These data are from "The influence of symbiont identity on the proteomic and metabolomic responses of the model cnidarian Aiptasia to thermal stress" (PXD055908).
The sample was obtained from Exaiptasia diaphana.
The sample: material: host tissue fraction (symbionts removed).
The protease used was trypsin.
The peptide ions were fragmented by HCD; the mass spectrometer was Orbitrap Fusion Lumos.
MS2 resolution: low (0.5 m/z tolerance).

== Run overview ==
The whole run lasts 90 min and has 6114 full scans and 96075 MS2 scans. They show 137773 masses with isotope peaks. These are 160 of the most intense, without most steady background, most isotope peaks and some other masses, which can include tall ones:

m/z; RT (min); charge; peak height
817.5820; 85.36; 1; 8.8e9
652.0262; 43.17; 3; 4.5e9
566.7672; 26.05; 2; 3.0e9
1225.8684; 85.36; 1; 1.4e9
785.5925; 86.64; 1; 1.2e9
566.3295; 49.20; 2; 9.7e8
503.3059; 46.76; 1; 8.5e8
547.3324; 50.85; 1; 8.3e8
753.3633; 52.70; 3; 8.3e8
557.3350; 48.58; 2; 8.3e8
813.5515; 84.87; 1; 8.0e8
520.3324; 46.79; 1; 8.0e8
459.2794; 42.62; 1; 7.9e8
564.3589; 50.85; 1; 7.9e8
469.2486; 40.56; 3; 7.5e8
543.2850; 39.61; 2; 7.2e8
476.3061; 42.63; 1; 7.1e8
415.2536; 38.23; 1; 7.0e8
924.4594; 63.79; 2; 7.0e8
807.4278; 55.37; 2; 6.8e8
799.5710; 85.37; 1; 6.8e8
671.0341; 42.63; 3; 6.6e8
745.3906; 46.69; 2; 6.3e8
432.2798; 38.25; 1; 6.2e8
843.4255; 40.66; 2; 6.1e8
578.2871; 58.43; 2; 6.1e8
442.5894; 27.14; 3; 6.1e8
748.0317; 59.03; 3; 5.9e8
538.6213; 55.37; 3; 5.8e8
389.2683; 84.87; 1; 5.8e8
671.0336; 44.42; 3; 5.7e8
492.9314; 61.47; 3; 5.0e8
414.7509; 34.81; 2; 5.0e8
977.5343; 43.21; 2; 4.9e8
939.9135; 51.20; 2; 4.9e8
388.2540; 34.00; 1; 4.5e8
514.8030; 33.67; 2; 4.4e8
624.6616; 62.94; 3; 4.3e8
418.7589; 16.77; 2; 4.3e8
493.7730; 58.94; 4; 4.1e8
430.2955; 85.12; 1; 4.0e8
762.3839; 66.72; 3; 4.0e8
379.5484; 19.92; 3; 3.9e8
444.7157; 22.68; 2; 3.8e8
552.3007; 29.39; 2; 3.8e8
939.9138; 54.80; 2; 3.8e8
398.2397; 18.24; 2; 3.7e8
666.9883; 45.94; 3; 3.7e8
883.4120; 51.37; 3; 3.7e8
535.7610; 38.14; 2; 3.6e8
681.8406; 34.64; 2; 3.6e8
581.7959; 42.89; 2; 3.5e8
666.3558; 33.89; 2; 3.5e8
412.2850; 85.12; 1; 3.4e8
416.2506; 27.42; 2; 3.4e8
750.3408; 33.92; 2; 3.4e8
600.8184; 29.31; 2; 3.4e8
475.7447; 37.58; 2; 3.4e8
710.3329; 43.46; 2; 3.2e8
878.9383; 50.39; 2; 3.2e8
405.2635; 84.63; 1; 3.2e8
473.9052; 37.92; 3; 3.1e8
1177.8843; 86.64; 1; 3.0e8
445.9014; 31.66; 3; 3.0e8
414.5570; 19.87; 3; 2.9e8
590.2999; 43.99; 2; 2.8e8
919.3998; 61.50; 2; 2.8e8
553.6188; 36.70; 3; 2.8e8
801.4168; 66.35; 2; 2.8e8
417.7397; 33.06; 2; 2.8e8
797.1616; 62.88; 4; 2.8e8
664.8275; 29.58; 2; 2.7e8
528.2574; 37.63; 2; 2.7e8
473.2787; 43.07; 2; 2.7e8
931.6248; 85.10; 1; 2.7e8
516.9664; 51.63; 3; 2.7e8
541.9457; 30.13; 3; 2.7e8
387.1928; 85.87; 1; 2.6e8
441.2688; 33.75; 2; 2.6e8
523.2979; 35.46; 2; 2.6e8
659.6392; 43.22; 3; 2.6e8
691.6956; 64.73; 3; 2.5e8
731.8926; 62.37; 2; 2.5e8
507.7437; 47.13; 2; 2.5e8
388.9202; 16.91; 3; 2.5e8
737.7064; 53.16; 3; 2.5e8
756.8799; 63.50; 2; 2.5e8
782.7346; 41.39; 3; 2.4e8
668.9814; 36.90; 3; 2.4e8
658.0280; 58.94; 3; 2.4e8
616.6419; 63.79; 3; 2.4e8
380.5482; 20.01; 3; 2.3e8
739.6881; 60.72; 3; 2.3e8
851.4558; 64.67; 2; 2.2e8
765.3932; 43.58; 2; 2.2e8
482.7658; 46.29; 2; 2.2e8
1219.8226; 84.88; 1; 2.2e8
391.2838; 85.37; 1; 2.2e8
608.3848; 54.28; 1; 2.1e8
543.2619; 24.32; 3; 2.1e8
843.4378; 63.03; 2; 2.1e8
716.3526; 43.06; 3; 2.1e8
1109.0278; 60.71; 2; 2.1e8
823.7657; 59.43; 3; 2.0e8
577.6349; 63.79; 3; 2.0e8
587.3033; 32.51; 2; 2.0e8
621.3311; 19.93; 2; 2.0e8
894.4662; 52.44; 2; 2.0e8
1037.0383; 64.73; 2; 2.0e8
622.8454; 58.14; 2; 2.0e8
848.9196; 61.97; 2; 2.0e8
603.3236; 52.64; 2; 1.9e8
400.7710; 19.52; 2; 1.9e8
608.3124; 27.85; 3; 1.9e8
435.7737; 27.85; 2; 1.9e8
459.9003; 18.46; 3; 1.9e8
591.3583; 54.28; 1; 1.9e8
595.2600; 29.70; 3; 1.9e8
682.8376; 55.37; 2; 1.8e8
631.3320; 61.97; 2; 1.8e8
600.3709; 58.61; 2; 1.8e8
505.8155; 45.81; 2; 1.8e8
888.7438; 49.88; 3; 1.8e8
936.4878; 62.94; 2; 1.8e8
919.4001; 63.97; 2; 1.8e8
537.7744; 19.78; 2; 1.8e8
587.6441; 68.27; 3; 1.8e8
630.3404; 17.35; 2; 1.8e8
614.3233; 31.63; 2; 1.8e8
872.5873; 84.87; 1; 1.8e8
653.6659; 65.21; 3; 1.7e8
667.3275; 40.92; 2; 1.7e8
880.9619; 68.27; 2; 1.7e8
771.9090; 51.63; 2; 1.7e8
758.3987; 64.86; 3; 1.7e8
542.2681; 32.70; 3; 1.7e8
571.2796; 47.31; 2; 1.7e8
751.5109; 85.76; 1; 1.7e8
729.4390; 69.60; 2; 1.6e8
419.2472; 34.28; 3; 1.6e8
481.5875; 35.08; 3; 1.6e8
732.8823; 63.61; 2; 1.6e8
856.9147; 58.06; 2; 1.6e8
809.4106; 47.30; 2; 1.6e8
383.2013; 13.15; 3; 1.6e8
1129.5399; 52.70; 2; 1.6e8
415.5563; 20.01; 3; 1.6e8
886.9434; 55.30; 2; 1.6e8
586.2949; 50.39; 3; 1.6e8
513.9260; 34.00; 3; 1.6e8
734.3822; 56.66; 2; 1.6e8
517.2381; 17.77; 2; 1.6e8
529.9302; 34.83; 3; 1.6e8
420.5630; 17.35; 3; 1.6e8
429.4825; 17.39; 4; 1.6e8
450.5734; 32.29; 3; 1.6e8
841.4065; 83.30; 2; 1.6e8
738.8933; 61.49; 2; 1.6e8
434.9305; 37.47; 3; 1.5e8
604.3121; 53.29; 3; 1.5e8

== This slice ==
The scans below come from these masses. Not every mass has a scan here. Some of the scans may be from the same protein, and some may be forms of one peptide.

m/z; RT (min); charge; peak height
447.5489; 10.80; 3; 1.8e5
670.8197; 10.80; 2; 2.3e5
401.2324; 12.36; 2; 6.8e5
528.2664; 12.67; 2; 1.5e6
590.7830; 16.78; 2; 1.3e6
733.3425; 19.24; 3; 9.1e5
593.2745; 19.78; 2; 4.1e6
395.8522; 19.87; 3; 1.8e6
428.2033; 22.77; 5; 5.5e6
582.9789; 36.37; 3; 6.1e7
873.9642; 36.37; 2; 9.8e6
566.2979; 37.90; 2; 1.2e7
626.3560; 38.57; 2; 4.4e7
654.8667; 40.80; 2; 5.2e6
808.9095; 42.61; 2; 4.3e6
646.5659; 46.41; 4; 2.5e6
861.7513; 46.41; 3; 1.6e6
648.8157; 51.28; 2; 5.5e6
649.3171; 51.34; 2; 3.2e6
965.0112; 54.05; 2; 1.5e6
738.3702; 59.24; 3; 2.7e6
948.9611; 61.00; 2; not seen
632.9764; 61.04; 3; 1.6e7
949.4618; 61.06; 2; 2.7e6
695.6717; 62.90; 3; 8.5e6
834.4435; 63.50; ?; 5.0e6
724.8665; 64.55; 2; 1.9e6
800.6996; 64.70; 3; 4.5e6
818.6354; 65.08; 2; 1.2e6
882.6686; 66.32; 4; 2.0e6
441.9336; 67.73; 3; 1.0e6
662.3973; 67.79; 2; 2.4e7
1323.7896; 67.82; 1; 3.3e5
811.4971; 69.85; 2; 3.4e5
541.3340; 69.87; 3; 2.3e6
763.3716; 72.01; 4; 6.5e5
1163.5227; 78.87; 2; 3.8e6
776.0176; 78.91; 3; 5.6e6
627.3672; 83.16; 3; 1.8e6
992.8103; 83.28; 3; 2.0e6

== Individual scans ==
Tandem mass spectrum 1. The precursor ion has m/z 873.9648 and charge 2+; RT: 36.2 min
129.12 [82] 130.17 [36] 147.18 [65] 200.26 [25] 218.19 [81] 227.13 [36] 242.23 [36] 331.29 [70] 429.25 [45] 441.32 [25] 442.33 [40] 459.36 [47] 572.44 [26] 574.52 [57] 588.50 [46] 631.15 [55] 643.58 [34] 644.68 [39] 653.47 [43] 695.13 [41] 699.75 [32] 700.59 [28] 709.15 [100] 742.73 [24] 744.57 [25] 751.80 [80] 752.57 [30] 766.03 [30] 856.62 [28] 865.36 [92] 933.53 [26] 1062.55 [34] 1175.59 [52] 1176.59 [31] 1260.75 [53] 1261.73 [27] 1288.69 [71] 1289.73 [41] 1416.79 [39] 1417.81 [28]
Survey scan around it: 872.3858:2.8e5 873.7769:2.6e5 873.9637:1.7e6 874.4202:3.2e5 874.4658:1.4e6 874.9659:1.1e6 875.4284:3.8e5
Peaks accounted for: 147.18 = y1, 218.19 = y2, 331.29 = y3, 459.36 = y4, 572.44 = y5, 933.53 = b8, 1062.55 = b9, 1175.59 = b10, 588.50 = b10^2, 1288.69 = b11, 1416.79 = b12, 709.15 = b12^2, 129.12 = y1-H2O, 200.26 = y2-H2O, 441.32 = y4-H2O, 227.13 = b2-H2O, 429.25 = b4-H2O, 865.36 = prec-H2O^2, 1176.59 = b10 13C, 1289.73 = b11 13C, 1417.81 = b12 13C
Peptide call: [Acetyl]-SDTTSKRDELIQLAK
Posterior probability: 0.99

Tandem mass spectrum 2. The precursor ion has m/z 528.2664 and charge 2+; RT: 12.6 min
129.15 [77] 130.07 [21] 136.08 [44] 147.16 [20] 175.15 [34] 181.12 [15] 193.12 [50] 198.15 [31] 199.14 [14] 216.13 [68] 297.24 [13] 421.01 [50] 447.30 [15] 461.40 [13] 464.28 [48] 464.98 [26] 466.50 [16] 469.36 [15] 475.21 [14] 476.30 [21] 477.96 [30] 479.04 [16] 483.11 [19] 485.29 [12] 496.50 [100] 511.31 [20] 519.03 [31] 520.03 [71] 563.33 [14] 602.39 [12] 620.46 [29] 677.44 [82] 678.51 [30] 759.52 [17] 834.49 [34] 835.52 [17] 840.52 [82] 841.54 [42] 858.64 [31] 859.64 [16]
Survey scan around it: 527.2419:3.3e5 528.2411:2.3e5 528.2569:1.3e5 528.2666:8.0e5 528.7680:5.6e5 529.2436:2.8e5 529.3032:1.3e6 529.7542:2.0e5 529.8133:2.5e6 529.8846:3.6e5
Peaks accounted for: 175.15 = y1, 466.50 = y3, 563.33 = y4, 620.46 = y5, 677.44 = y6, 840.52 = y7, 421.01 = y7^2, 477.96 = y8^2, 216.13 = b2, 602.39 = y5-H2O, 198.15 = b2-H2O, 475.21 = b5-H2O, 476.30 = b5-NH3, 519.03 = prec-H2O^2, 136.08 = imm Y, 678.51 = y6 13C, 841.54 = y7 13C
Peptide call: TNYGGPYKR
Posterior probability: 0.99

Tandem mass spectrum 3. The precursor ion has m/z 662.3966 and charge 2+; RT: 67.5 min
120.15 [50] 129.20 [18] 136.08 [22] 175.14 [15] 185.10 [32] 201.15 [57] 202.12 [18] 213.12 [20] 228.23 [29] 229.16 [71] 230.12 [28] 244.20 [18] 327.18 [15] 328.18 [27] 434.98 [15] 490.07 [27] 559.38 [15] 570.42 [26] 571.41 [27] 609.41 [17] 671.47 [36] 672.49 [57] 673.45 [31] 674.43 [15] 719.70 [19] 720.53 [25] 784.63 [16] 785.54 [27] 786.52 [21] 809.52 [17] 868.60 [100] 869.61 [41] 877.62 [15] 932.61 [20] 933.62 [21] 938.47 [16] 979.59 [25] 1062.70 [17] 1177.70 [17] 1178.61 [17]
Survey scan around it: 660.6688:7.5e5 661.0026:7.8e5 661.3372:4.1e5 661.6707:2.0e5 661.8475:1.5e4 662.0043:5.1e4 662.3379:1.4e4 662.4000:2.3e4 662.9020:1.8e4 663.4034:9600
Peaks accounted for: 559.38 = y5, 672.49 = y6, 868.60 = y8, 434.98 = y8^2, 229.16 = b2, 328.18 = b3, 1177.70 = b11, 129.20 = y1-H2O, 979.59 = y9-NH3, 490.07 = y9-H2O^2, 201.15 = a2, 673.45 = y6 13C, 869.61 = y8 13C
Peptide call: DLVQPVIDLALK
Posterior probability: 0.99

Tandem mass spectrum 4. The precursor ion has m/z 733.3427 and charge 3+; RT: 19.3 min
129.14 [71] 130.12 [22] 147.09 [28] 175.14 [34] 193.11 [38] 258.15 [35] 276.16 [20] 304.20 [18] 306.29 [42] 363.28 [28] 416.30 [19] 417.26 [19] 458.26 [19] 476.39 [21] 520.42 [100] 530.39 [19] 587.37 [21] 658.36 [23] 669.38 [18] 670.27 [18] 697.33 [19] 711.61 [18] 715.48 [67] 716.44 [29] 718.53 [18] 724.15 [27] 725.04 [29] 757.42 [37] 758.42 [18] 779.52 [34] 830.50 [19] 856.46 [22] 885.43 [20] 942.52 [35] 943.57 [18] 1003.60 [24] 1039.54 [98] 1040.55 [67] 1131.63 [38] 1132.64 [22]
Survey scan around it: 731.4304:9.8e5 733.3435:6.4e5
Peaks accounted for: 175.14 = y1, 363.28 = y3, 276.16 = y5^2, 885.43 = y8, 942.52 = y9, 1039.54 = y10, 520.42 = y10^2, 658.36 = b6, 757.42 = b7, 458.26 = a4, 856.46 = b8 or y17^2, 758.42 = b7 13C, 1040.55 = y10 13C
Peptide call: KNNEDGVVSSQPGGYNTSTSR picked at isotope +1
Posterior probability: 0.99

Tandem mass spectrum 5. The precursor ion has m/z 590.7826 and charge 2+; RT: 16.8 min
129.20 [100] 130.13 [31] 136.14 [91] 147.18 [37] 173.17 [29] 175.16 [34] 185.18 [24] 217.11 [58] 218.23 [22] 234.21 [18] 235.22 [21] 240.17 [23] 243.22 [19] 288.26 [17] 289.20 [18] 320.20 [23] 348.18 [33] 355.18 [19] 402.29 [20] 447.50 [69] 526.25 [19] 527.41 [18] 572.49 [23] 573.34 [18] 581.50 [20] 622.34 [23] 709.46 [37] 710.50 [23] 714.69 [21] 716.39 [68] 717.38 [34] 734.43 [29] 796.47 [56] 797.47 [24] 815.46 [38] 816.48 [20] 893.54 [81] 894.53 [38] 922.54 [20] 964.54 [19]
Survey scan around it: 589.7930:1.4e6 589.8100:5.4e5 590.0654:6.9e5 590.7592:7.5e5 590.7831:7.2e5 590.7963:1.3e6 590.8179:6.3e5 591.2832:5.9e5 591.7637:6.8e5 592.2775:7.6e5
Peaks accounted for: 175.16 = y1, 402.29 = y3, 622.34 = y5, 709.46 = y6, 355.18 = y6^2, 796.47 = y7, 893.54 = y8, 447.50 = y8^2, 964.54 = y9, 217.11 = b2, 288.26 = b3, 136.14 = imm Y, 797.47 = y7 13C, 894.53 = y8 13C
Peptide call: TDAPSSGYVQR
Posterior probability: 0.99

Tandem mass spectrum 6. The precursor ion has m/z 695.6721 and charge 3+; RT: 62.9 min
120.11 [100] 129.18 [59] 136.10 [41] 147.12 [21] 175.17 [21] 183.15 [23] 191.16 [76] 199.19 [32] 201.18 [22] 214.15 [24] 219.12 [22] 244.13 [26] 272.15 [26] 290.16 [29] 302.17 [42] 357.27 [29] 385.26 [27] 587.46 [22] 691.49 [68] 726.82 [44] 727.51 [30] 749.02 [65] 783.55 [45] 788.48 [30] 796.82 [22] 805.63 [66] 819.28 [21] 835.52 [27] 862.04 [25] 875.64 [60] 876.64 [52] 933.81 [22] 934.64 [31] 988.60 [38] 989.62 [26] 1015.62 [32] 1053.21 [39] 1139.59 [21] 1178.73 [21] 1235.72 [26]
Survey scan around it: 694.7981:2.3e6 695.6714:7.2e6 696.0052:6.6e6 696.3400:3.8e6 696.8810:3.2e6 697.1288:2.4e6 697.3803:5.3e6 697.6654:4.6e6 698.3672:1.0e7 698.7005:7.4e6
Peaks accounted for: 147.12 = y1, 199.19 = y3^2, 1139.59 = y9, 691.49 = y11^2, 726.82 = y12^2, 819.28 = y14^2, 933.81 = y16^2, 219.12 = b2, 129.18 = y1-H2O, 201.18 = b2-H2O, 191.16 = a2, 783.55 = y13^2 or y6, 120.11 = imm F, 136.10 = imm Y
Peptide call: AFDDAIAELDQLKEESYK
Posterior probability: 0.99

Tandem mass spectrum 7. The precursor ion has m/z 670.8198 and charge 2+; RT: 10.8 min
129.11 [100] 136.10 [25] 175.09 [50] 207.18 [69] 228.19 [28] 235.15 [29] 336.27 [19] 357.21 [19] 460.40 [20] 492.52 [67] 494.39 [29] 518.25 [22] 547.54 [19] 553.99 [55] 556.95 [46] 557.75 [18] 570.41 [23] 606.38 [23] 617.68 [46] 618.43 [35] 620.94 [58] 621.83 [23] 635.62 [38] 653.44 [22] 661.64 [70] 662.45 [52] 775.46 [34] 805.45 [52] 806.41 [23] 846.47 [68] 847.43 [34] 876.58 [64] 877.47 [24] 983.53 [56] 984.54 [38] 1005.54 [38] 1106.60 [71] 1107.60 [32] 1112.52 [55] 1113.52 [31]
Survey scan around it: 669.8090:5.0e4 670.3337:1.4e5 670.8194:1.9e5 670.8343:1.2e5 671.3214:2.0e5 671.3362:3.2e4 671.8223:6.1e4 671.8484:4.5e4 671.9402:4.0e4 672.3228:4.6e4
Peaks accounted for: 460.40 = y4, 805.45 = y7, 876.58 = y8, 1005.54 = y9, 1106.60 = y10, 553.99 = y10^2, 635.62 = y11^2, 235.15 = b2, 336.27 = b3, 129.11 = y1-H2O, 494.39 = y9-H2O^2, 518.25 = b5-H2O, 207.18 = a2, 661.64 = prec-H2O^2, 136.10 = imm Y, 806.41 = y7 13C, 877.47 = y8 13C, 1107.60 = y10 13C
Peptide call: AYTEASEEGQKK
Posterior probability: 0.99

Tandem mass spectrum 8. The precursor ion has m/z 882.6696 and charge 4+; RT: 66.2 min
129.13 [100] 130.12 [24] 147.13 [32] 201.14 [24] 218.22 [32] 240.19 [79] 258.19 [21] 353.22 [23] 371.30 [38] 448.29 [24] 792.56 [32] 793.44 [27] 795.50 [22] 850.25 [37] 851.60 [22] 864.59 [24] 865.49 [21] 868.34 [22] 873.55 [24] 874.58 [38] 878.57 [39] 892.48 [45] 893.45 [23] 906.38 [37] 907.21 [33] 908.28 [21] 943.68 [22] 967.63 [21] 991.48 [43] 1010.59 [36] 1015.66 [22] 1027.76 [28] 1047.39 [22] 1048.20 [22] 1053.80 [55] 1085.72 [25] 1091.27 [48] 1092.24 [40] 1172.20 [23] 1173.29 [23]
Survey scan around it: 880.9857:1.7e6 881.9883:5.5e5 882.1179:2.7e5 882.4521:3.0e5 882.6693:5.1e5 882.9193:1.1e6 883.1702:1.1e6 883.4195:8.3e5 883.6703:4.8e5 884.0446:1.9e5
Peaks accounted for: 147.13 = y1, 218.22 = y2, 448.29 = y4, 892.48 = y8, 991.48 = y9, 792.56 = y14^2, 850.25 = y15^2, 1172.20 = y20^2, 943.68 = y24^3, 1010.59 = y26^3, 1091.27 = y28^3, 258.19 = b2, 371.30 = b3, 129.13 = y1-H2O, 201.14 = y2-NH3, 240.19 = b2-H2O, 353.22 = b3-H2O, 795.50 = b7-H2O, 1027.76 = y18^2 or b26^3, 878.57 = prec-H2O^4, 893.45 = y8 13C
Peptide call: EKIEAELDEKC[Carbamidomethyl]EEILDLLDNHVEAEDTEAK
Posterior probability: 0.99

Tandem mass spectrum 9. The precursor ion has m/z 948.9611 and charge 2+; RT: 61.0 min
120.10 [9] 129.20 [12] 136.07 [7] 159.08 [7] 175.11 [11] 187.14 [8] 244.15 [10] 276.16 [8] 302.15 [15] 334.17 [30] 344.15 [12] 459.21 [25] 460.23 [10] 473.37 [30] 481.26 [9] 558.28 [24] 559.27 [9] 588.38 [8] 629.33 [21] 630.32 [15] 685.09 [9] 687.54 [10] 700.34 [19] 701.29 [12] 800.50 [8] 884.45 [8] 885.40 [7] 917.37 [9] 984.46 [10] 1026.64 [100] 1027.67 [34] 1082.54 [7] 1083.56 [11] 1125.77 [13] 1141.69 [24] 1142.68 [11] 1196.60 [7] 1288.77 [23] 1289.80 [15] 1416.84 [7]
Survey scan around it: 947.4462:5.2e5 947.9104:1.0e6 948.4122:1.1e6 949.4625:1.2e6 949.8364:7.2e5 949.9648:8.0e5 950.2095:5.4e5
Peaks accounted for: 175.11 = y1, 473.37 = y4, 588.38 = y5, 687.54 = y6, 800.50 = y7, 1026.64 = y9, 1141.69 = y10, 1288.77 = y11, 1416.84 = y12, 187.14 = b2, 334.17 = b3, 481.26 = b4, 159.08 = a2, 120.10 = imm F, 1027.67 = y9 13C, 1142.68 = y10 13C, 1289.80 = y11 13C
Peptide call: DAM[Oxidation]FQFDPEIVDGLKR
Posterior probability: 0.99

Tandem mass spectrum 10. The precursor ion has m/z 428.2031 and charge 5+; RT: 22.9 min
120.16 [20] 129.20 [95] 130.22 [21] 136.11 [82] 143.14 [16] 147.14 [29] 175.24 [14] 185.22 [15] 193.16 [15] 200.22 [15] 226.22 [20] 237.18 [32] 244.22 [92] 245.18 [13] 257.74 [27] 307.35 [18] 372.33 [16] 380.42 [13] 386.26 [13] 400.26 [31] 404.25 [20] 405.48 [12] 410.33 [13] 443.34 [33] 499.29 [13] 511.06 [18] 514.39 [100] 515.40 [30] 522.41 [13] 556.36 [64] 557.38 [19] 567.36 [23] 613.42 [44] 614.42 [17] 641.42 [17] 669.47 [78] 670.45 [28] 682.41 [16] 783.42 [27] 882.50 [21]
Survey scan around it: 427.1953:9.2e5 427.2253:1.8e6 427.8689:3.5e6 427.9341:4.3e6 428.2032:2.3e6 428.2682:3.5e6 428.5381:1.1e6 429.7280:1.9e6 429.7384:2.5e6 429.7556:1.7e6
Peaks accounted for: none made
Peptide call: unassigned

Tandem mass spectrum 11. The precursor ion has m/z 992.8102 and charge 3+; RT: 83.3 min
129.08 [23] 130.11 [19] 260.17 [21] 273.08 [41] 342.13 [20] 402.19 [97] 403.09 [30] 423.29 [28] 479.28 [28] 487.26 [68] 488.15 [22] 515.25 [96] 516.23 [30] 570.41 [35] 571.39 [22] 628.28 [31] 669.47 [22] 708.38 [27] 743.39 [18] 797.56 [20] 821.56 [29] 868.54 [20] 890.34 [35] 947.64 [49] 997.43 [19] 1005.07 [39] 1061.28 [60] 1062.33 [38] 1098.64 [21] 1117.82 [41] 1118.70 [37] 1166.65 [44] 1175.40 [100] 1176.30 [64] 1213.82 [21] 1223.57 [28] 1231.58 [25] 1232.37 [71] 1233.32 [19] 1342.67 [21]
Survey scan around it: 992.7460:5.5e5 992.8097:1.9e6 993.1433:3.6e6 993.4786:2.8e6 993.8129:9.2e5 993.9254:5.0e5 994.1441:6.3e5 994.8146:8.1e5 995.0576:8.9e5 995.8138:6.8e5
Peaks accounted for: 260.17 = y2, 423.29 = y3, 570.41 = y4, 669.47 = y5, 797.56 = y6, 868.54 = y7, 1098.64 = y9, 1213.82 = y10, 1342.67 = y11, 890.34 = y15^2, 1061.28 = y18^2, 1117.82 = y19^2, 1175.40 = y20^2, 1231.58 = y21^2, 273.08 = b2, 402.19 = b3, 515.25 = b4, 628.28 = b5, 743.39 = b6, 129.08 = y1-H2O, 487.26 = a4, 821.56 = y14^2 or y21^3, 403.09 = b3 13C, 516.23 = b4 13C
Peptide call: C[Pyro-carbamidomethyl]EEILDLLDNHVEAEDTEAKVFYLK
Posterior probability: 0.75
Other possibilities: other 0.25

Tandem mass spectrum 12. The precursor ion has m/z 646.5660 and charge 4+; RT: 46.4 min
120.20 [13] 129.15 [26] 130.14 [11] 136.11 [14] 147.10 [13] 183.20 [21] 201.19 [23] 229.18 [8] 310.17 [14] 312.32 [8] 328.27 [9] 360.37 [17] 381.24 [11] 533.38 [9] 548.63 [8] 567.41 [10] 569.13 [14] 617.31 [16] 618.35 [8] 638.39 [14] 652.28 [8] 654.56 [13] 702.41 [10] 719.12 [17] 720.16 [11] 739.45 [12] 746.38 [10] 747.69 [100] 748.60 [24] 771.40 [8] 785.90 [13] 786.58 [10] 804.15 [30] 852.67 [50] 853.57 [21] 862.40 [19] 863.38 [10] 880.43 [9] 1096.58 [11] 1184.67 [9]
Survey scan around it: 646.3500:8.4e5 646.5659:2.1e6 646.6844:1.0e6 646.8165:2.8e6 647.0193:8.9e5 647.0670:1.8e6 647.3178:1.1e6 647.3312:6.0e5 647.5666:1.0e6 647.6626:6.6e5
Peaks accounted for: 147.10 = y1, 310.17 = y2, 381.24 = y3, 567.41 = y5, 654.56 = y11^2, 719.12 = y12^2, 747.69 = y13^2, 804.15 = y14^2, 852.67 = y15^2, 785.90 = y20^3, 229.18 = b2, 880.43 = b7, 129.15 = y1-H2O, 862.40 = b7-H2O, 201.19 = a2, 702.41 = b6-H2O or b18^3, 136.11 = imm Y, 863.38 = b7-H2O 13C
Peptide call: EVTKM[Oxidation]DC[Carbamidomethyl]PLGEEDRNLLSVAYK
Posterior probability: 0.99

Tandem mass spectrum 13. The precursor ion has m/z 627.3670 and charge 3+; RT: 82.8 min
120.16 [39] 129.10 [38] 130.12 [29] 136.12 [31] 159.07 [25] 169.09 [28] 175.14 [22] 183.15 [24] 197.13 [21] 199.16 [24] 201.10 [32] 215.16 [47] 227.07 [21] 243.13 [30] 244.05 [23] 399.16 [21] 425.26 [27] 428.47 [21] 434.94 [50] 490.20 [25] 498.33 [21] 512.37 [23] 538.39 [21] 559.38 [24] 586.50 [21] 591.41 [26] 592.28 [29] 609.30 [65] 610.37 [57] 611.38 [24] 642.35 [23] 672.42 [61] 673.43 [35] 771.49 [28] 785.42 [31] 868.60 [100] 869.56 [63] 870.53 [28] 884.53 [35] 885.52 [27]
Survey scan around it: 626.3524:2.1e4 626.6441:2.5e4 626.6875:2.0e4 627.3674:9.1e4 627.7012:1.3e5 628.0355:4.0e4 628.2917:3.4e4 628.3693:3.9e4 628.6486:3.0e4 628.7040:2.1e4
Against scan 3, the neutral mass is about 556.30 Da heavier. Recurring here: scan 3's y5, y6, y8 and y8^2. Shifted by that mass: scan 3's b2 to 785.42 (b6 here), b3 to 884.53 (b7 here).
Peaks accounted for: 559.38 = y5, 672.42 = y6, 771.49 = y7, 868.60 = y8, 434.94 = y8^2, 243.13 = b2, 785.42 = b6, 884.53 = b7, 129.10 = y1-H2O, 215.16 = a2, 159.07 = imm W, 673.43 = y6 13C, 869.56 = y8 13C
Peptide call: LEWKDLVQPVIDLALK
Posterior probability: 0.99

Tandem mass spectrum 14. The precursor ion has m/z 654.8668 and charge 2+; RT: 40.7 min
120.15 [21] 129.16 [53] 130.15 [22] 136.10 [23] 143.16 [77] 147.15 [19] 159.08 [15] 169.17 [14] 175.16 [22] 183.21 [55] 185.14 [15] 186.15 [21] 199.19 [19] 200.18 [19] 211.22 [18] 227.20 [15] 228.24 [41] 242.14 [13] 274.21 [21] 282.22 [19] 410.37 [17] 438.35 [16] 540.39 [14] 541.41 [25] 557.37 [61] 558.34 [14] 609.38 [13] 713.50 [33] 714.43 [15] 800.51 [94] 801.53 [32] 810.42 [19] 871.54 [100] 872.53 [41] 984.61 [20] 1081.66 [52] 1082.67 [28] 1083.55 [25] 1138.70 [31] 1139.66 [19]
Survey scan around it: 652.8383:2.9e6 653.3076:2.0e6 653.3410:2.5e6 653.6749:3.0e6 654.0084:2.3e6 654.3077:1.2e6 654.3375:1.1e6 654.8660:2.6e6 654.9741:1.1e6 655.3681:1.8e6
Peaks accounted for: 175.16 = y1, 274.21 = y2, 557.37 = y5, 713.50 = y7, 800.51 = y8, 871.54 = y9, 984.61 = y10, 1081.66 = y11, 541.41 = y11^2, 1138.70 = y12, 228.24 = b2, 438.35 = b4, 540.39 = y5-NH3, 143.16 = a1, 200.18 = a2, 410.37 = a4, 558.34 = y5 13C, 714.43 = y7 13C, 801.53 = y8 13C, 872.53 = y9 13C, 1082.67 = y11 13C, 1139.66 = y12 13C
Peptide call: [Carbamidomethyl]-LGPIASGVPGEVR
Posterior probability: 0.85
Other possibilities: other 0.15

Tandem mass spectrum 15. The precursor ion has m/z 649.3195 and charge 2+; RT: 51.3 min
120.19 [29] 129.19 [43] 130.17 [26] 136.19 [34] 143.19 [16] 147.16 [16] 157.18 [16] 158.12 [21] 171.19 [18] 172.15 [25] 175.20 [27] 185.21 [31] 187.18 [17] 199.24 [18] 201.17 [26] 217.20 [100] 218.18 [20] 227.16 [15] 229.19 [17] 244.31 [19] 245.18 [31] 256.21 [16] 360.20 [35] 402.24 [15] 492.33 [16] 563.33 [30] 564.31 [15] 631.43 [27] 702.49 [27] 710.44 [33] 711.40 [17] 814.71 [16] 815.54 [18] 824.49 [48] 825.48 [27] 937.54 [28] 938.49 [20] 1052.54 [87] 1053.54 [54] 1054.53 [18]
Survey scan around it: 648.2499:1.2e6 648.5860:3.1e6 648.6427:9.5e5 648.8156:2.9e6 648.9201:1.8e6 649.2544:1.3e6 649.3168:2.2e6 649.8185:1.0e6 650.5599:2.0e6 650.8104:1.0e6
Peaks accounted for: 175.20 = y1, 492.33 = y4, 563.33 = y5, 710.44 = y6, 824.49 = y7, 937.54 = y8, 1052.54 = y9, 245.18 = b2, 360.20 = b3, 157.18 = y1-H2O, 158.12 = y1-NH3, 227.16 = b2-H2O, 217.20 = a2, 120.19 = imm F, 564.31 = y5 13C, 711.40 = y6 13C, 825.48 = y7 13C, 938.49 = y8 13C, 1053.54 = y9 13C
Peptide call: MIDLNFAESTR picked at isotope +1
Posterior probability: 0.99

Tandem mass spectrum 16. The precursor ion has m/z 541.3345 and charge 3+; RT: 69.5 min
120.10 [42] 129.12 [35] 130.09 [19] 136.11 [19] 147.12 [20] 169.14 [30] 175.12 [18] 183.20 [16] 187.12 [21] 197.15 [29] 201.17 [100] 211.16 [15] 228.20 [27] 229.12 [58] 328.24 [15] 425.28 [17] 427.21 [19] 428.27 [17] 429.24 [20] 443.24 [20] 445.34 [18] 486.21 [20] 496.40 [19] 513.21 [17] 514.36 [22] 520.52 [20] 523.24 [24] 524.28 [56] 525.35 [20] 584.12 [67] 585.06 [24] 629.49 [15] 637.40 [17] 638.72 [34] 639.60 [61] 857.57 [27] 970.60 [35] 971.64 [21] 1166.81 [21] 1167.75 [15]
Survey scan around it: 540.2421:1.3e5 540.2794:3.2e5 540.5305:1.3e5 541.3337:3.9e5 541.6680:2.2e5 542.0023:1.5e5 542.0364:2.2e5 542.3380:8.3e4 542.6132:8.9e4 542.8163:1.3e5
Relative to scan 3, the neutral mass is about 298.20 Da heavier. Shared peaks include that scan's b2 and b3. Moved by the same mass, divided by the ion's charge: that scan's y5 to 857.57 (y8 here), y6 to 970.60 (y9 here), y8 to 1166.81 (y11 here), y8^2 to 584.12 (y11^2 here).
Peaks accounted for: 147.12 = y1, 445.34 = y4, 629.49 = y6, 857.57 = y8, 429.24 = y8^2, 970.60 = y9, 486.21 = y9^2, 1166.81 = y11, 584.12 = y11^2, 229.12 = b2, 328.24 = b3, 129.12 = y1-H2O, 427.21 = y4-H2O, 211.16 = b2-H2O, 201.17 = a2, 971.64 = y9 13C, 1167.75 = y11 13C
Peptide call: DLVQPVIDLALKGIK
Posterior probability: 0.99

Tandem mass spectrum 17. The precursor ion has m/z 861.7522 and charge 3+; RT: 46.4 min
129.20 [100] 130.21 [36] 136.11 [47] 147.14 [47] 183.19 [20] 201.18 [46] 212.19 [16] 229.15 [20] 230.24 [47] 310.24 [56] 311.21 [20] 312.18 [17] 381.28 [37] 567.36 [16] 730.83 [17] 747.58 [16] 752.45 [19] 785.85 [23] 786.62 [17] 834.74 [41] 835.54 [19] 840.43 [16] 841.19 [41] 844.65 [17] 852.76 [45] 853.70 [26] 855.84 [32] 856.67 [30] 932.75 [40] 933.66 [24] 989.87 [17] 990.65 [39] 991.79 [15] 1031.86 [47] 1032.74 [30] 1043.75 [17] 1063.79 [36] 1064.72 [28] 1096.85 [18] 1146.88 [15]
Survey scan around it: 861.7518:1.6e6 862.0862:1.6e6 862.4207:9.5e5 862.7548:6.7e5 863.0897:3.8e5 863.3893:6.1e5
Same neutral mass as scan 12, in a different charge state and at about the same time. The peaks in common include that scan's b2, y1, y2, y3, y5, y13^2, y15^2 and y20^3.
Peaks accounted for: 147.14 = y1, 310.24 = y2, 381.28 = y3, 567.36 = y5, 747.58 = y13^2, 852.76 = y15^2, 932.75 = y16^2, 989.87 = y17^2, 785.85 = y20^3, 229.15 = b2, 129.20 = y1-H2O, 212.19 = b2-NH3, 1043.75 = b18-H2O^2, 201.18 = a2, 1063.79 = y18^2 or y9, 855.84 = prec-H2O^3, 136.11 = imm Y
Peptide call: EVTKM[Oxidation]DC[Carbamidomethyl]PLGEEDRNLLSVAYK
Posterior probability: 0.90

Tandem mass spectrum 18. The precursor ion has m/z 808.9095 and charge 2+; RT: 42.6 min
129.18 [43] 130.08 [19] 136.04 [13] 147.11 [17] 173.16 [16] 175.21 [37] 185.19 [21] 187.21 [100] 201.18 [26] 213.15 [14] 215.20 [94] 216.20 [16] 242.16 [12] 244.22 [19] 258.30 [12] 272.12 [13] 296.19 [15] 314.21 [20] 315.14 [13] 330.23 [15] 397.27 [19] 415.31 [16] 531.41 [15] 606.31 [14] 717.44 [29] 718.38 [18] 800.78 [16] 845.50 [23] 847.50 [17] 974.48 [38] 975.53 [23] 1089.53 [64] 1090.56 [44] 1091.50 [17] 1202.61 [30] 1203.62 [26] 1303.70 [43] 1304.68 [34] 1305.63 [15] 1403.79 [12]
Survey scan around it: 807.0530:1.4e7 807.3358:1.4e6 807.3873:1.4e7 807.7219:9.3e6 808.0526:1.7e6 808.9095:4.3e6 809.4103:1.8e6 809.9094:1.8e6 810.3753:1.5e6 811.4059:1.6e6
Peaks accounted for: 175.21 = y1, 531.41 = y4, 717.44 = y6, 845.50 = y7, 974.48 = y8, 1089.53 = y9, 1202.61 = y10, 1303.70 = y11, 215.20 = b2, 314.21 = b3, 415.31 = b4, 272.12 = y2-H2O, 296.19 = b3-H2O, 397.27 = b4-H2O, 187.21 = a2, 800.78 = prec-NH3^2, 718.38 = y6 13C, 975.53 = y8 13C, 1090.56 = y9 13C, 1203.62 = y10 13C, 1304.68 = y11 13C
Peptide call: TLVTLDEQGEQLDR
Posterior probability: 0.99

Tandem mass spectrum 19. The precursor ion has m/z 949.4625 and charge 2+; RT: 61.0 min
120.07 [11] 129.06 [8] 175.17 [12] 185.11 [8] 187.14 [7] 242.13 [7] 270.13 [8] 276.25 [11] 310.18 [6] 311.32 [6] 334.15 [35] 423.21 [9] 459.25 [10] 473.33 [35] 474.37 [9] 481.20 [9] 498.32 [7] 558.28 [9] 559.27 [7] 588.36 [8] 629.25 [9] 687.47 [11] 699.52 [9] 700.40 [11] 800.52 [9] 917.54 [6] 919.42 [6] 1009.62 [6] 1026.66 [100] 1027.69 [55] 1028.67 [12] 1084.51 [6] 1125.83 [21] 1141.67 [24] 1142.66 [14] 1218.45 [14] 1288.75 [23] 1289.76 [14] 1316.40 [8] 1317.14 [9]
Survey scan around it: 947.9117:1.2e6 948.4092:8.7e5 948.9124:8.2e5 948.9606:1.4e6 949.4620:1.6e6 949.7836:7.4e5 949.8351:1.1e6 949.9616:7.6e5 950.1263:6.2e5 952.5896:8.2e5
Peaks accounted for: 175.17 = y1, 473.33 = y4, 588.36 = y5, 687.47 = y6, 800.52 = y7, 1026.66 = y9, 1141.67 = y10, 1288.75 = y11, 187.14 = b2, 334.15 = b3, 481.20 = b4, 1009.62 = y9-NH3, 120.07 = imm F, 474.37 = y4 13C, 1027.69 = y9 13C, 1142.66 = y10 13C, 1289.76 = y11 13C
Peptide call: DAM[Oxidation]FQFDPEIVDGLKR picked at isotope +1
Posterior probability: 0.99

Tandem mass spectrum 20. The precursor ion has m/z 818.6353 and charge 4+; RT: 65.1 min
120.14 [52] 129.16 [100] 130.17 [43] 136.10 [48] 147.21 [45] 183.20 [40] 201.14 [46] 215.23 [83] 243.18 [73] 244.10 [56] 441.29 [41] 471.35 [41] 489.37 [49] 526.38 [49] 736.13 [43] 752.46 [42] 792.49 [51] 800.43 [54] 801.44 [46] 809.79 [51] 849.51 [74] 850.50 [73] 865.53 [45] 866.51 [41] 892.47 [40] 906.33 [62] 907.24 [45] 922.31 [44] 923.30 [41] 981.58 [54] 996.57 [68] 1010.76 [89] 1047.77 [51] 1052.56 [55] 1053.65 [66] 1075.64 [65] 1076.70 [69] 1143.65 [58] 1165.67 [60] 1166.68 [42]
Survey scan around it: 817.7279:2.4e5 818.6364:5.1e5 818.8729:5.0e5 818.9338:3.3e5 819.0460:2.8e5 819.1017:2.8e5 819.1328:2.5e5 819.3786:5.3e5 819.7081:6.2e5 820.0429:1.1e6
Peaks accounted for: 147.21 = y1, 892.47 = y8, 792.49 = y14^2, 906.33 = y16^2, 243.18 = b2, 800.43 = b7, 129.16 = y1-H2O, 215.23 = a2
Peptide call: IEAELDEKC[Carbamidomethyl]EEILDLLDNHVEAEDTEAK picked at isotope +1
Posterior probability: 0.90

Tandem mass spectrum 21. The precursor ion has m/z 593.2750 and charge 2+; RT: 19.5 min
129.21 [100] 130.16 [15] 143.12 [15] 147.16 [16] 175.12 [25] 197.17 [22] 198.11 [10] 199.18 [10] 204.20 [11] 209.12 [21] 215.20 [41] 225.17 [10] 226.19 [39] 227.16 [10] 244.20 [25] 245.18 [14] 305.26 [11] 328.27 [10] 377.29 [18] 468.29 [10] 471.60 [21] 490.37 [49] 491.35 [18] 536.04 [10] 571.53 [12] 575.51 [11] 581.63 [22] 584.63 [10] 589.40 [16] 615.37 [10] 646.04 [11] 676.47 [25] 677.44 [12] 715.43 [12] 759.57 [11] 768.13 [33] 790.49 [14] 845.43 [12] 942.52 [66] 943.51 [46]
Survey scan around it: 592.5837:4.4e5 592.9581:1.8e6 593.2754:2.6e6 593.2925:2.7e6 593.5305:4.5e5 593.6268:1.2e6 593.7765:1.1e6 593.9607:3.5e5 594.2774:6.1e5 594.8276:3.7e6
Peaks accounted for: 147.16 = y1, 204.20 = y2, 305.26 = y3, 468.29 = y4, 615.37 = y5, 845.43 = y7, 942.52 = y8, 536.04 = y9^2, 244.20 = b2, 129.21 = y1-H2O, 226.19 = b2-H2O, 584.63 = prec-H2O^2, 943.51 = y8 13C
Peptide call: DKPDDFYTGK
Posterior probability: 0.99

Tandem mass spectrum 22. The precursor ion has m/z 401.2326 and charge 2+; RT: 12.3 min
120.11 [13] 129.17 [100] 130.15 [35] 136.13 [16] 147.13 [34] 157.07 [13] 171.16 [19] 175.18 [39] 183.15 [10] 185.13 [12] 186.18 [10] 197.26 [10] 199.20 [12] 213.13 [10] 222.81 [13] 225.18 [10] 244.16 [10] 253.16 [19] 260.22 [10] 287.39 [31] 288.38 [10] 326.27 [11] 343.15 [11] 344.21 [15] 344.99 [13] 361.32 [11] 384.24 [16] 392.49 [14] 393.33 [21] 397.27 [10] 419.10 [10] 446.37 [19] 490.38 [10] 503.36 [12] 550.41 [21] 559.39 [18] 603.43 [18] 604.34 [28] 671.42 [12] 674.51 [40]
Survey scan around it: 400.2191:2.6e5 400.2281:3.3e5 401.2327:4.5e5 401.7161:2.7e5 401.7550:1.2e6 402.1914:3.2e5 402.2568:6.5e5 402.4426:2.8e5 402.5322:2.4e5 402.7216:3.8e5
Peaks accounted for: none made
Peptide call: no confident match

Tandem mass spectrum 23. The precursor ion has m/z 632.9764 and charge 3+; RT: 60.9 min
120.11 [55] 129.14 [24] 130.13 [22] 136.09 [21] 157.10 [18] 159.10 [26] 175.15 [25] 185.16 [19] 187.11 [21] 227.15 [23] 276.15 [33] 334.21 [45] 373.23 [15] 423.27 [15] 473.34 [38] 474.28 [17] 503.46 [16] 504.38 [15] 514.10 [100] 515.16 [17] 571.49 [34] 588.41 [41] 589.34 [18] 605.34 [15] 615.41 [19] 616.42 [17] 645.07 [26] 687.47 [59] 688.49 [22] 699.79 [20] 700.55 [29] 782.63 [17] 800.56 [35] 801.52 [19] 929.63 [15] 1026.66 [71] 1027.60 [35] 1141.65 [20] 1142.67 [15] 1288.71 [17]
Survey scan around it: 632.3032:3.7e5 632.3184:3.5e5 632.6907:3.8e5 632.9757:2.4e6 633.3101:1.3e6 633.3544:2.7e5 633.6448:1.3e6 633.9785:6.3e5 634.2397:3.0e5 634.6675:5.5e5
The same neutral mass as scan 9, in a different charge state and at about the same time. The peaks in common include scan 9's y1, y4, y5, y6, y7, y9, y10 and y11.
Peaks accounted for: 175.15 = y1, 473.34 = y4, 588.41 = y5, 687.47 = y6, 800.56 = y7, 929.63 = y8, 1026.66 = y9, 514.10 = y9^2, 1141.65 = y10, 571.49 = y10^2, 1288.71 = y11, 645.07 = y11^2, 782.63 = y13^2, 187.11 = b2, 334.21 = b3, 157.10 = y1-H2O, 159.10 = a2, 120.11 = imm F, 589.34 = y5 13C, 688.49 = y6 13C, 801.52 = y7 13C, 1027.60 = y9 13C, 1142.67 = y10 13C
Peptide call: DAM[Oxidation]FQFDPEIVDGLKR
Posterior probability: 0.99

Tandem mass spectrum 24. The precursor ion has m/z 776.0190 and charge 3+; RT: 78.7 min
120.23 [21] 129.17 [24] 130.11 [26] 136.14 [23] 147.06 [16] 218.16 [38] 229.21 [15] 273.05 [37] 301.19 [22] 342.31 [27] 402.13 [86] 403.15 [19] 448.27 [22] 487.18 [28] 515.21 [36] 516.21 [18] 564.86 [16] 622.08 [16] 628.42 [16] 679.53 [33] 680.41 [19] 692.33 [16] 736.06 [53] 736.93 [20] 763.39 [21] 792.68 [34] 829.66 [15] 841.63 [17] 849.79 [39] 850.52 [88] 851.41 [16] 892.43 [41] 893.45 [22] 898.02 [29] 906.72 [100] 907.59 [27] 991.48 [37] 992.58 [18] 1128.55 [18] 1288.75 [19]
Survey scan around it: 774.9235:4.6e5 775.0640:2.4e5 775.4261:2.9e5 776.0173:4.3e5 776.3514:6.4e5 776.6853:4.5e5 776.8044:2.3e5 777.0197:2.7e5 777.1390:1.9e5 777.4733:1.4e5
Compared with scan 8, the neutral mass is about 1201.61 Da lighter. Shared peaks include scan 8's y1, y2, y4, y8, y9, y14^2 and y15^2.
Peaks accounted for: 147.06 = y1, 218.16 = y2, 448.27 = y4, 692.33 = y6, 763.39 = y7, 892.43 = y8, 991.48 = y9, 1128.55 = y10, 564.86 = y10^2, 622.08 = y11^2, 679.53 = y12^2, 736.06 = y13^2, 792.68 = y14^2, 849.79 = y15^2, 906.72 = y16^2, 273.05 = b2, 402.13 = b3, 515.21 = b4, 628.42 = b5, 129.17 = y1-H2O, 130.11 = y1-NH3, 487.18 = a4, 403.15 = b3 13C, 893.45 = y8 13C, 992.58 = y9 13C
Peptide call: C[Pyro-carbamidomethyl]EEILDLLDNHVEAEDTEAK
Posterior probability: 0.75
Other possibilities: other 0.25

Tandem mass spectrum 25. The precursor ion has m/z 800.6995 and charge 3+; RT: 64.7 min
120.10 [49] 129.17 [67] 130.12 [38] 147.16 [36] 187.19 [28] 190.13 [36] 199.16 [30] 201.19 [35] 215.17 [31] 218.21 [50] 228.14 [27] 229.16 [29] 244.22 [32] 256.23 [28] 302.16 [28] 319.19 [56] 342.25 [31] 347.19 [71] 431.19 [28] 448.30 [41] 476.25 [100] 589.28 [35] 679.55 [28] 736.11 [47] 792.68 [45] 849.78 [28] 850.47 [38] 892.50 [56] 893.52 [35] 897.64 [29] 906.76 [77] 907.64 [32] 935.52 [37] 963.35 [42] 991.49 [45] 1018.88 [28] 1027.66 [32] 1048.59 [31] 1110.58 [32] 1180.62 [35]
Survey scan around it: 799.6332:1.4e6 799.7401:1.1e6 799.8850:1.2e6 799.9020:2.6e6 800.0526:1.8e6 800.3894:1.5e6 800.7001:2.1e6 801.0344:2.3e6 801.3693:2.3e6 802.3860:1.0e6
Relative to scan 8, the neutral mass is about 1127.57 Da lighter. Recurring here: scan 8's y1, y2, y4, y8, y9, y14^2 and y15^2.
Peaks accounted for: 147.16 = y1, 218.21 = y2, 448.30 = y4, 892.50 = y8, 991.49 = y9, 679.55 = y12^2, 736.11 = y13^2, 792.68 = y14^2, 849.78 = y15^2, 906.76 = y16^2, 963.35 = y17^2, 476.25 = b3, 589.28 = b4, 129.17 = y1-H2O, 431.19 = y4-NH3, 897.64 = y16-H2O^2, 190.13 = a1, 319.19 = a2, 347.19 = b2 or y3, 1027.66 = y18^2 or b17^2, 893.52 = y8 13C
Peptide call: [Carbamidomethyl]-C[Carbamidomethyl]EEILDLLDNHVEAEDTEAK
Posterior probability: 0.60
Other possibilities: C[Carbamidomethyl]E[Carbamidomethyl]EILDLLDNHVEAEDTEAK 0.10; other 0.30

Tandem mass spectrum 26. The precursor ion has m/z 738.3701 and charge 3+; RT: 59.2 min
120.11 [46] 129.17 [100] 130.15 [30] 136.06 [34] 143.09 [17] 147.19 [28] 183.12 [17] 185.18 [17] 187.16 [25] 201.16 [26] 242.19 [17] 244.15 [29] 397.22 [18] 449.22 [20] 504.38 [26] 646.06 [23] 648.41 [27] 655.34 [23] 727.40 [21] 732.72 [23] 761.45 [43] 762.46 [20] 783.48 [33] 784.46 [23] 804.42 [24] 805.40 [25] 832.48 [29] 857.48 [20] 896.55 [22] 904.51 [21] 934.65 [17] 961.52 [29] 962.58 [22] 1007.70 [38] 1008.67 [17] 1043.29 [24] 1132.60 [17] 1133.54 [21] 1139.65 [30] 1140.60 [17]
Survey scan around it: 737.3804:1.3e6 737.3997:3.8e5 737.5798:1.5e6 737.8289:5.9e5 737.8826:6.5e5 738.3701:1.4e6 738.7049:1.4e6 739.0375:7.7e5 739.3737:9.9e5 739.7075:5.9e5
Peaks accounted for: 147.19 = y1, 397.22 = y3, 655.34 = y5, 783.48 = y6, 896.55 = y7, 1139.65 = y9, 1007.70 = y17^2, 1043.29 = y18^2, 648.41 = b6, 761.45 = b7, 832.48 = b8, 961.52 = b9, 129.17 = y1-H2O, 183.12 = b2-NH3, 732.72 = prec-H2O^3, 120.11 = imm F, 136.06 = imm Y, 762.46 = b7 13C, 962.58 = b9 13C, 1140.60 = y9 13C
Peptide call: KAFDDAIAELDQLKEESYK
Posterior probability: 0.99

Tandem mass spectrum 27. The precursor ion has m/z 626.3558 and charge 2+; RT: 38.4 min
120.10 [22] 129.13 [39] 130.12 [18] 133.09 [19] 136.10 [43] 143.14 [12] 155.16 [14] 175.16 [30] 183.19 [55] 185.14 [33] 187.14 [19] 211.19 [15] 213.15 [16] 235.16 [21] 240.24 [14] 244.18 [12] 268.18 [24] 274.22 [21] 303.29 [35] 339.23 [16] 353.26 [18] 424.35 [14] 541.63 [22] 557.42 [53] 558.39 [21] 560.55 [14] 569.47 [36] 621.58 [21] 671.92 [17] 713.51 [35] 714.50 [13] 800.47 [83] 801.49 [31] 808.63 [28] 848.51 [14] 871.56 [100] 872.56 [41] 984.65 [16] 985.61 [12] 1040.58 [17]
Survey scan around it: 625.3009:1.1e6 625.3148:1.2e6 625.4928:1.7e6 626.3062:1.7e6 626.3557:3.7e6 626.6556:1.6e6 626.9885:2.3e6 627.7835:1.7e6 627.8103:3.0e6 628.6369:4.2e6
Relative to scan 14, this peptide measures about 57.02 Da lighter. Recurring here: scan 14's y1, y2, y5, y7, y8, y9, y10 and y11^2.
Peaks accounted for: 175.16 = y1, 274.22 = y2, 557.42 = y5, 713.51 = y7, 800.47 = y8, 871.56 = y9, 984.65 = y10, 541.63 = y11^2, 268.18 = b3, 143.14 = a2, 240.24 = a3, 353.26 = a4, 424.35 = a5, 558.39 = y5 13C, 714.50 = y7 13C, 801.49 = y8 13C, 872.56 = y9 13C, 985.61 = y10 13C
Peptide call: LGPIASGVPGEVR
Posterior probability: 0.99

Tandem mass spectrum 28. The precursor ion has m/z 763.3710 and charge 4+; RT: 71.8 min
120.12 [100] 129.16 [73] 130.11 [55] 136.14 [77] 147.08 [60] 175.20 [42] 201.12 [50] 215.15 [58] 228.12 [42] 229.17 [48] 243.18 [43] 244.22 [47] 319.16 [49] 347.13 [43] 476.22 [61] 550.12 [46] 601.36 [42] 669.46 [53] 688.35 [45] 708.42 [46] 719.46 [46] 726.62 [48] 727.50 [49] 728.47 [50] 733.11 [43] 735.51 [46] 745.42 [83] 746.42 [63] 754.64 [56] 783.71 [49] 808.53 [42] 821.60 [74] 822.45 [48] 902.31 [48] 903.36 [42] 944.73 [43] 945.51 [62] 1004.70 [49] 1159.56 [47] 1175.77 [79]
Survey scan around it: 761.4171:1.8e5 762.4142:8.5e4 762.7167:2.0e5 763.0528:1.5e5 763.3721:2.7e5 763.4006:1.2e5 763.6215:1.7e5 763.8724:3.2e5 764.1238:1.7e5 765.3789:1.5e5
Peaks accounted for: 147.08 = y1, 669.46 = y5, 1004.70 = y17^2, 902.31 = y23^3, 945.51 = y24^3, 347.13 = b2, 476.22 = b3, 129.16 = y1-H2O, 319.16 = a2, 821.60 = y14^2 or y21^3, 120.12 = imm F, 136.14 = imm Y
Peptide call: [Carbamidomethyl]-C[Carbamidomethyl]EEILDLLDNHVEAEDTEAKVFYLK
Posterior probability: 0.85
Other possibilities: other 0.15

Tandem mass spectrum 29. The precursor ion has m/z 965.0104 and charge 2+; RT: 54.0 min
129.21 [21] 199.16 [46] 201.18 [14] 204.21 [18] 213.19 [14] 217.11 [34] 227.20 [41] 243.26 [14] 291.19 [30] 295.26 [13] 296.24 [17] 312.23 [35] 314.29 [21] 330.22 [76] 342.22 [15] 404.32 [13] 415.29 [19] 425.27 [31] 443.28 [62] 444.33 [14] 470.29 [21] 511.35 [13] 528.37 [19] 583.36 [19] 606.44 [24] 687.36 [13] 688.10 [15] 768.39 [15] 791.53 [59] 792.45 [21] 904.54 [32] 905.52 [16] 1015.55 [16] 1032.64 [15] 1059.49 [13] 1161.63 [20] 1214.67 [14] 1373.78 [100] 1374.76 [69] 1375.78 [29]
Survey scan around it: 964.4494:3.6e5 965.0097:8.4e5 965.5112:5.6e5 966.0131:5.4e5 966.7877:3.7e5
Peaks accounted for: 204.21 = y2, 291.19 = y3, 404.32 = y4, 606.44 = y6, 791.53 = y8, 904.54 = y9, 1032.64 = y10, 1161.63 = y11, 1373.78 = y13, 687.36 = y13^2, 227.20 = b2, 314.29 = b3, 443.28 = b4, 768.39 = b7, 129.21 = y1-H2O, 1015.55 = y10-NH3, 296.24 = b3-H2O, 425.27 = b4-H2O, 199.16 = a2, 415.29 = a4, 528.37 = a5, 444.33 = b4 13C, 792.45 = y8 13C, 905.52 = y9 13C, 1374.76 = y13 13C
Peptide call: ILSELPDEQLGQTTLSGK
Posterior probability: 0.99

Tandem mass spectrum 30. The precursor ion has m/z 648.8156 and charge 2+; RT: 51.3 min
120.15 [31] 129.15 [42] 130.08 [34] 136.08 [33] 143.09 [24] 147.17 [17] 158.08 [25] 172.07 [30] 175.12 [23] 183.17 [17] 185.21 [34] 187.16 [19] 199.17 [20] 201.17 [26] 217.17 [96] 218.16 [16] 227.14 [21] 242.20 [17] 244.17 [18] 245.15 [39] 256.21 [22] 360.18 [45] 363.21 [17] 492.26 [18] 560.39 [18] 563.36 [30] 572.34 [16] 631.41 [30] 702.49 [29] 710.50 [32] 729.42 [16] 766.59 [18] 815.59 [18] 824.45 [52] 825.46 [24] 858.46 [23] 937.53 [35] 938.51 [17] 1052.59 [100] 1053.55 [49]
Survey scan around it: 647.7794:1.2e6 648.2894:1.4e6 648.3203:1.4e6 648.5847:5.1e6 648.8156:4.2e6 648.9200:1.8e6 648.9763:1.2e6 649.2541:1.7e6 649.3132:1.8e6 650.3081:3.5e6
Peaks accounted for: 175.12 = y1, 363.21 = y3, 492.26 = y4, 563.36 = y5, 710.50 = y6, 824.45 = y7, 937.53 = y8, 1052.59 = y9, 245.15 = b2, 360.18 = b3, 158.08 = y1-NH3, 227.14 = b2-H2O, 217.17 = a2, 120.15 = imm F, 825.46 = y7 13C, 938.51 = y8 13C, 1053.55 = y9 13C
Peptide call: MIDLNFAESTR
Posterior probability: 0.99

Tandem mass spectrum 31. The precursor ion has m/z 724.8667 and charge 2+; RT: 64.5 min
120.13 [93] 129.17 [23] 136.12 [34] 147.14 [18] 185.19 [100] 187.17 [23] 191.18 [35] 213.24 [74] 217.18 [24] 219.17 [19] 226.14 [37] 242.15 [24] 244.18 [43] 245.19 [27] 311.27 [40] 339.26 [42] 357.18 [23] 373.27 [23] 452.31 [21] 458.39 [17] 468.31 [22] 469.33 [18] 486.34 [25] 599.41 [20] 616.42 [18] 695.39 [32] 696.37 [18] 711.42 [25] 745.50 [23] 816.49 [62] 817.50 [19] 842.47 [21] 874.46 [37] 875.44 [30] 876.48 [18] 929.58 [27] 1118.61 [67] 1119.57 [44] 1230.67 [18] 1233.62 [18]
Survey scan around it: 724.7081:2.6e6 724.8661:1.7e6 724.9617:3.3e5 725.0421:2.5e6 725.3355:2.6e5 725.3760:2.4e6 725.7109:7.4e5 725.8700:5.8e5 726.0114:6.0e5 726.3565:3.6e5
Against scan 6, the neutral mass is about 636.28 Da lighter. The peaks in common include that scan's b2 and y1. Shifted by that mass, divided by the ion's charge: scan 6's y11^2 to 373.27 (y6^2 here).
Peaks accounted for: 147.14 = y1, 616.42 = y5, 745.50 = y6, 373.27 = y6^2, 816.49 = y7, 929.58 = y8, 1230.67 = y11, 219.17 = b2, 129.17 = y1-H2O, 242.15 = y2-H2O, 486.34 = y4-NH3, 599.41 = y5-NH3, 191.18 = a2, 120.13 = imm F, 817.50 = y7 13C
Peptide call: AFDDAIAELDQLK
Posterior probability: 0.99

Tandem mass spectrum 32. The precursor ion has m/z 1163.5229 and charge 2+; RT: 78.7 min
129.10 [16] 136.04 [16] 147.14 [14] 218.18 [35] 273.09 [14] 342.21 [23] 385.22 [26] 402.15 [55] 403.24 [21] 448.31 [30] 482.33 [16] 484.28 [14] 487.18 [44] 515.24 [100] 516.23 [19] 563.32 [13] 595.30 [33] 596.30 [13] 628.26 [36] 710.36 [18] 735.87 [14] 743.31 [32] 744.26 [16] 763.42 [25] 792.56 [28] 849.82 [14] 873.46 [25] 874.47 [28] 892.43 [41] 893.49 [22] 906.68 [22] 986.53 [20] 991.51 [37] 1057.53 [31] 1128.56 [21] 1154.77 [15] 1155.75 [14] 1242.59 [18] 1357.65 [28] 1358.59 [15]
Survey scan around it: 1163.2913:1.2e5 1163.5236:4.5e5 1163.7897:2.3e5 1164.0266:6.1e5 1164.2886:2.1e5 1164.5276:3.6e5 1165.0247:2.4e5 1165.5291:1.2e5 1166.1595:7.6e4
Compared with scan 8, this peptide measures about 1201.62 Da lighter. The peaks in common include scan 8's y1, y2, y4, y8, y9, y14^2 and y15^2.
Peaks accounted for: 147.14 = y1, 218.18 = y2, 448.31 = y4, 563.32 = y5, 763.42 = y7, 892.43 = y8, 991.51 = y9, 1128.56 = y10, 1242.59 = y11, 1357.65 = y12, 735.87 = y13^2, 792.56 = y14^2, 849.82 = y15^2, 906.68 = y16^2, 273.09 = b2, 402.15 = b3, 515.24 = b4, 628.26 = b5, 743.31 = b6, 129.10 = y1-H2O, 874.47 = y8-H2O, 487.18 = a4, 1154.77 = prec-H2O^2, 403.24 = b3 13C, 516.23 = b4 13C, 744.26 = b6 13C, 893.49 = y8 13C, 1358.59 = y12 13C
Peptide call: C[Pyro-carbamidomethyl]EEILDLLDNHVEAEDTEAK
Posterior probability: 0.75
Other possibilities: other 0.25

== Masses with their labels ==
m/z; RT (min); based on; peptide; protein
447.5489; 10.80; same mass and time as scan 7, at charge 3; AYTEASEEGQKK; 14-3-3 domain-containing protein (A0A913XFX7)
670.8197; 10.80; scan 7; AYTEASEEGQKK; 14-3-3 domain-containing protein (A0A913XFX7)
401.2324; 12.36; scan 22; unknown; -
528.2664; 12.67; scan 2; TNYGGPYKR; Gamma-glutamyltranspeptidase 1-like (A0A913YRC8)
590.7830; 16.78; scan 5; TDAPSSGYVQR; Synaptosomal-associated protein (A0A913XLQ9)
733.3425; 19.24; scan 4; KNNEDGVVSSQPGGYNTSTSR picked at isotope +1; Synaptosomal-associated protein (A0A913XLQ9)
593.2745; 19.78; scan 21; DKPDDFYTGK; Gamma-glutamyltranspeptidase 1-like (A0A913YRC8)
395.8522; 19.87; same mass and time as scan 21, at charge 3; DKPDDFYTGK; Gamma-glutamyltranspeptidase 1-like (A0A913YRC8)
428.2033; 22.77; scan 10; unknown; -
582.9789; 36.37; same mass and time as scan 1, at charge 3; [Acetyl]-SDTTSKRDELIQLAK; 14-3-3 domain-containing protein (A0A913XFX7)
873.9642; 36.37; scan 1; [Acetyl]-SDTTSKRDELIQLAK; 14-3-3 domain-containing protein (A0A913XFX7)
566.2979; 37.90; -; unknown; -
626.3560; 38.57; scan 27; LGPIASGVPGEVR; Gamma-glutamyltranspeptidase 1-like (A0A913YRC8)
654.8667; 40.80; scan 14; [Carbamidomethyl]-LGPIASGVPGEVR; Gamma-glutamyltranspeptidase 1-like (A0A913YRC8)
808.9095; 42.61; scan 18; TLVTLDEQGEQLDR; Synaptosomal-associated protein (A0A913XLQ9)
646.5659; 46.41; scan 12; EVTKM[Oxidation]DC[Carbamidomethyl]PLGEEDRNLLSVAYK; 14-3-3 domain-containing protein (A0A913XFX7)
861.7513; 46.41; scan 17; EVTKM[Oxidation]DC[Carbamidomethyl]PLGEEDRNLLSVAYK; 14-3-3 domain-containing protein (A0A913XFX7)
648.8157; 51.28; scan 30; MIDLNFAESTR; Gamma-glutamyltranspeptidase 1-like (A0A913YRC8)
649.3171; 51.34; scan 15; MIDLNFAESTR picked at isotope +1; Gamma-glutamyltranspeptidase 1-like (A0A913YRC8)
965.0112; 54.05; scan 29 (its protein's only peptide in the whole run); ILSELPDEQLGQTTLSGK; L-ectoine synthase (A0A913XTJ9) (rests on one peptide)
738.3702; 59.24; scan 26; KAFDDAIAELDQLKEESYK; 14-3-3 domain-containing protein (A0A913XFX7)
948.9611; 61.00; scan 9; DAM[Oxidation]FQFDPEIVDGLKR; Gamma-glutamyltranspeptidase 1-like (A0A913YRC8)
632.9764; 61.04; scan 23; DAM[Oxidation]FQFDPEIVDGLKR; Gamma-glutamyltranspeptidase 1-like (A0A913YRC8)
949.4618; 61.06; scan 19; DAM[Oxidation]FQFDPEIVDGLKR picked at isotope +1; Gamma-glutamyltranspeptidase 1-like (A0A913YRC8)
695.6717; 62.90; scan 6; AFDDAIAELDQLKEESYK; 14-3-3 domain-containing protein (A0A913XFX7)
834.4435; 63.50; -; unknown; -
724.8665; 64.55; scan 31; AFDDAIAELDQLK; 14-3-3 domain-containing protein (A0A913XFX7)
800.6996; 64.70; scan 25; [Carbamidomethyl]-C[Carbamidomethyl]EEILDLLDNHVEAEDTEAK (uncertain); 14-3-3 domain-containing protein (A0A913XFX7), if the peptide is right
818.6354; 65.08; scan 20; IEAELDEKC[Carbamidomethyl]EEILDLLDNHVEAEDTEAK picked at isotope +1; 14-3-3 domain-containing protein (A0A913XFX7)
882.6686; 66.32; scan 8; EKIEAELDEKC[Carbamidomethyl]EEILDLLDNHVEAEDTEAK; 14-3-3 domain-containing protein (A0A913XFX7)
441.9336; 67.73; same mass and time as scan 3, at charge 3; DLVQPVIDLALK; Gamma-glutamyltranspeptidase 1-like (A0A913YRC8)
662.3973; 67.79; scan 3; DLVQPVIDLALK; Gamma-glutamyltranspeptidase 1-like (A0A913YRC8)
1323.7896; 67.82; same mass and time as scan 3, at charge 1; DLVQPVIDLALK; Gamma-glutamyltranspeptidase 1-like (A0A913YRC8)
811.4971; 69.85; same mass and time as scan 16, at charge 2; DLVQPVIDLALKGIK; Gamma-glutamyltranspeptidase 1-like (A0A913YRC8)
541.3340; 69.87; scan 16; DLVQPVIDLALKGIK; Gamma-glutamyltranspeptidase 1-like (A0A913YRC8)
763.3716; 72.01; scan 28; [Carbamidomethyl]-C[Carbamidomethyl]EEILDLLDNHVEAEDTEAKVFYLK; 14-3-3 domain-containing protein (A0A913XFX7)
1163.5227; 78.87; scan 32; C[Pyro-carbamidomethyl]EEILDLLDNHVEAEDTEAK (uncertain); 14-3-3 domain-containing protein (A0A913XFX7), if the peptide is right
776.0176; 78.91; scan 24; C[Pyro-carbamidomethyl]EEILDLLDNHVEAEDTEAK (uncertain); 14-3-3 domain-containing protein (A0A913XFX7), if the peptide is right
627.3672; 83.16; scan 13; LEWKDLVQPVIDLALK; Gamma-glutamyltranspeptidase 1-like (A0A913YRC8)
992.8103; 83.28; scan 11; C[Pyro-carbamidomethyl]EEILDLLDNHVEAEDTEAKVFYLK (uncertain); 14-3-3 domain-containing protein (A0A913XFX7), if the peptide is right

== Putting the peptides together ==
- Scans 1, 6, 7, 8, 12, 17, 20, 26, 28 and 31: 9 peptides of 14-3-3 domain-containing protein (A0A913XFX7). These scans cover residues 2-16, 33-54, 89-123, 151-162 and 197-215 of its 244 residues. Scans 11, 24, 25 and 32 may belong here too.
- Scans 2, 3, 9, 13, 14, 15, 16, 19, 21, 23, 27 and 30: 8 peptides of Gamma-glutamyltranspeptidase 1-like (A0A913YRC8). These scans cover residues 54-62, 148-160, 172-190, 243-252, 342-352 and 656-671 of its 711 residues.
- Scans 4, 5 and 18: 3 peptides of Synaptosomal-associated protein (A0A913XLQ9). These scans cover residues 46-59 and 110-141 of its 211 residues.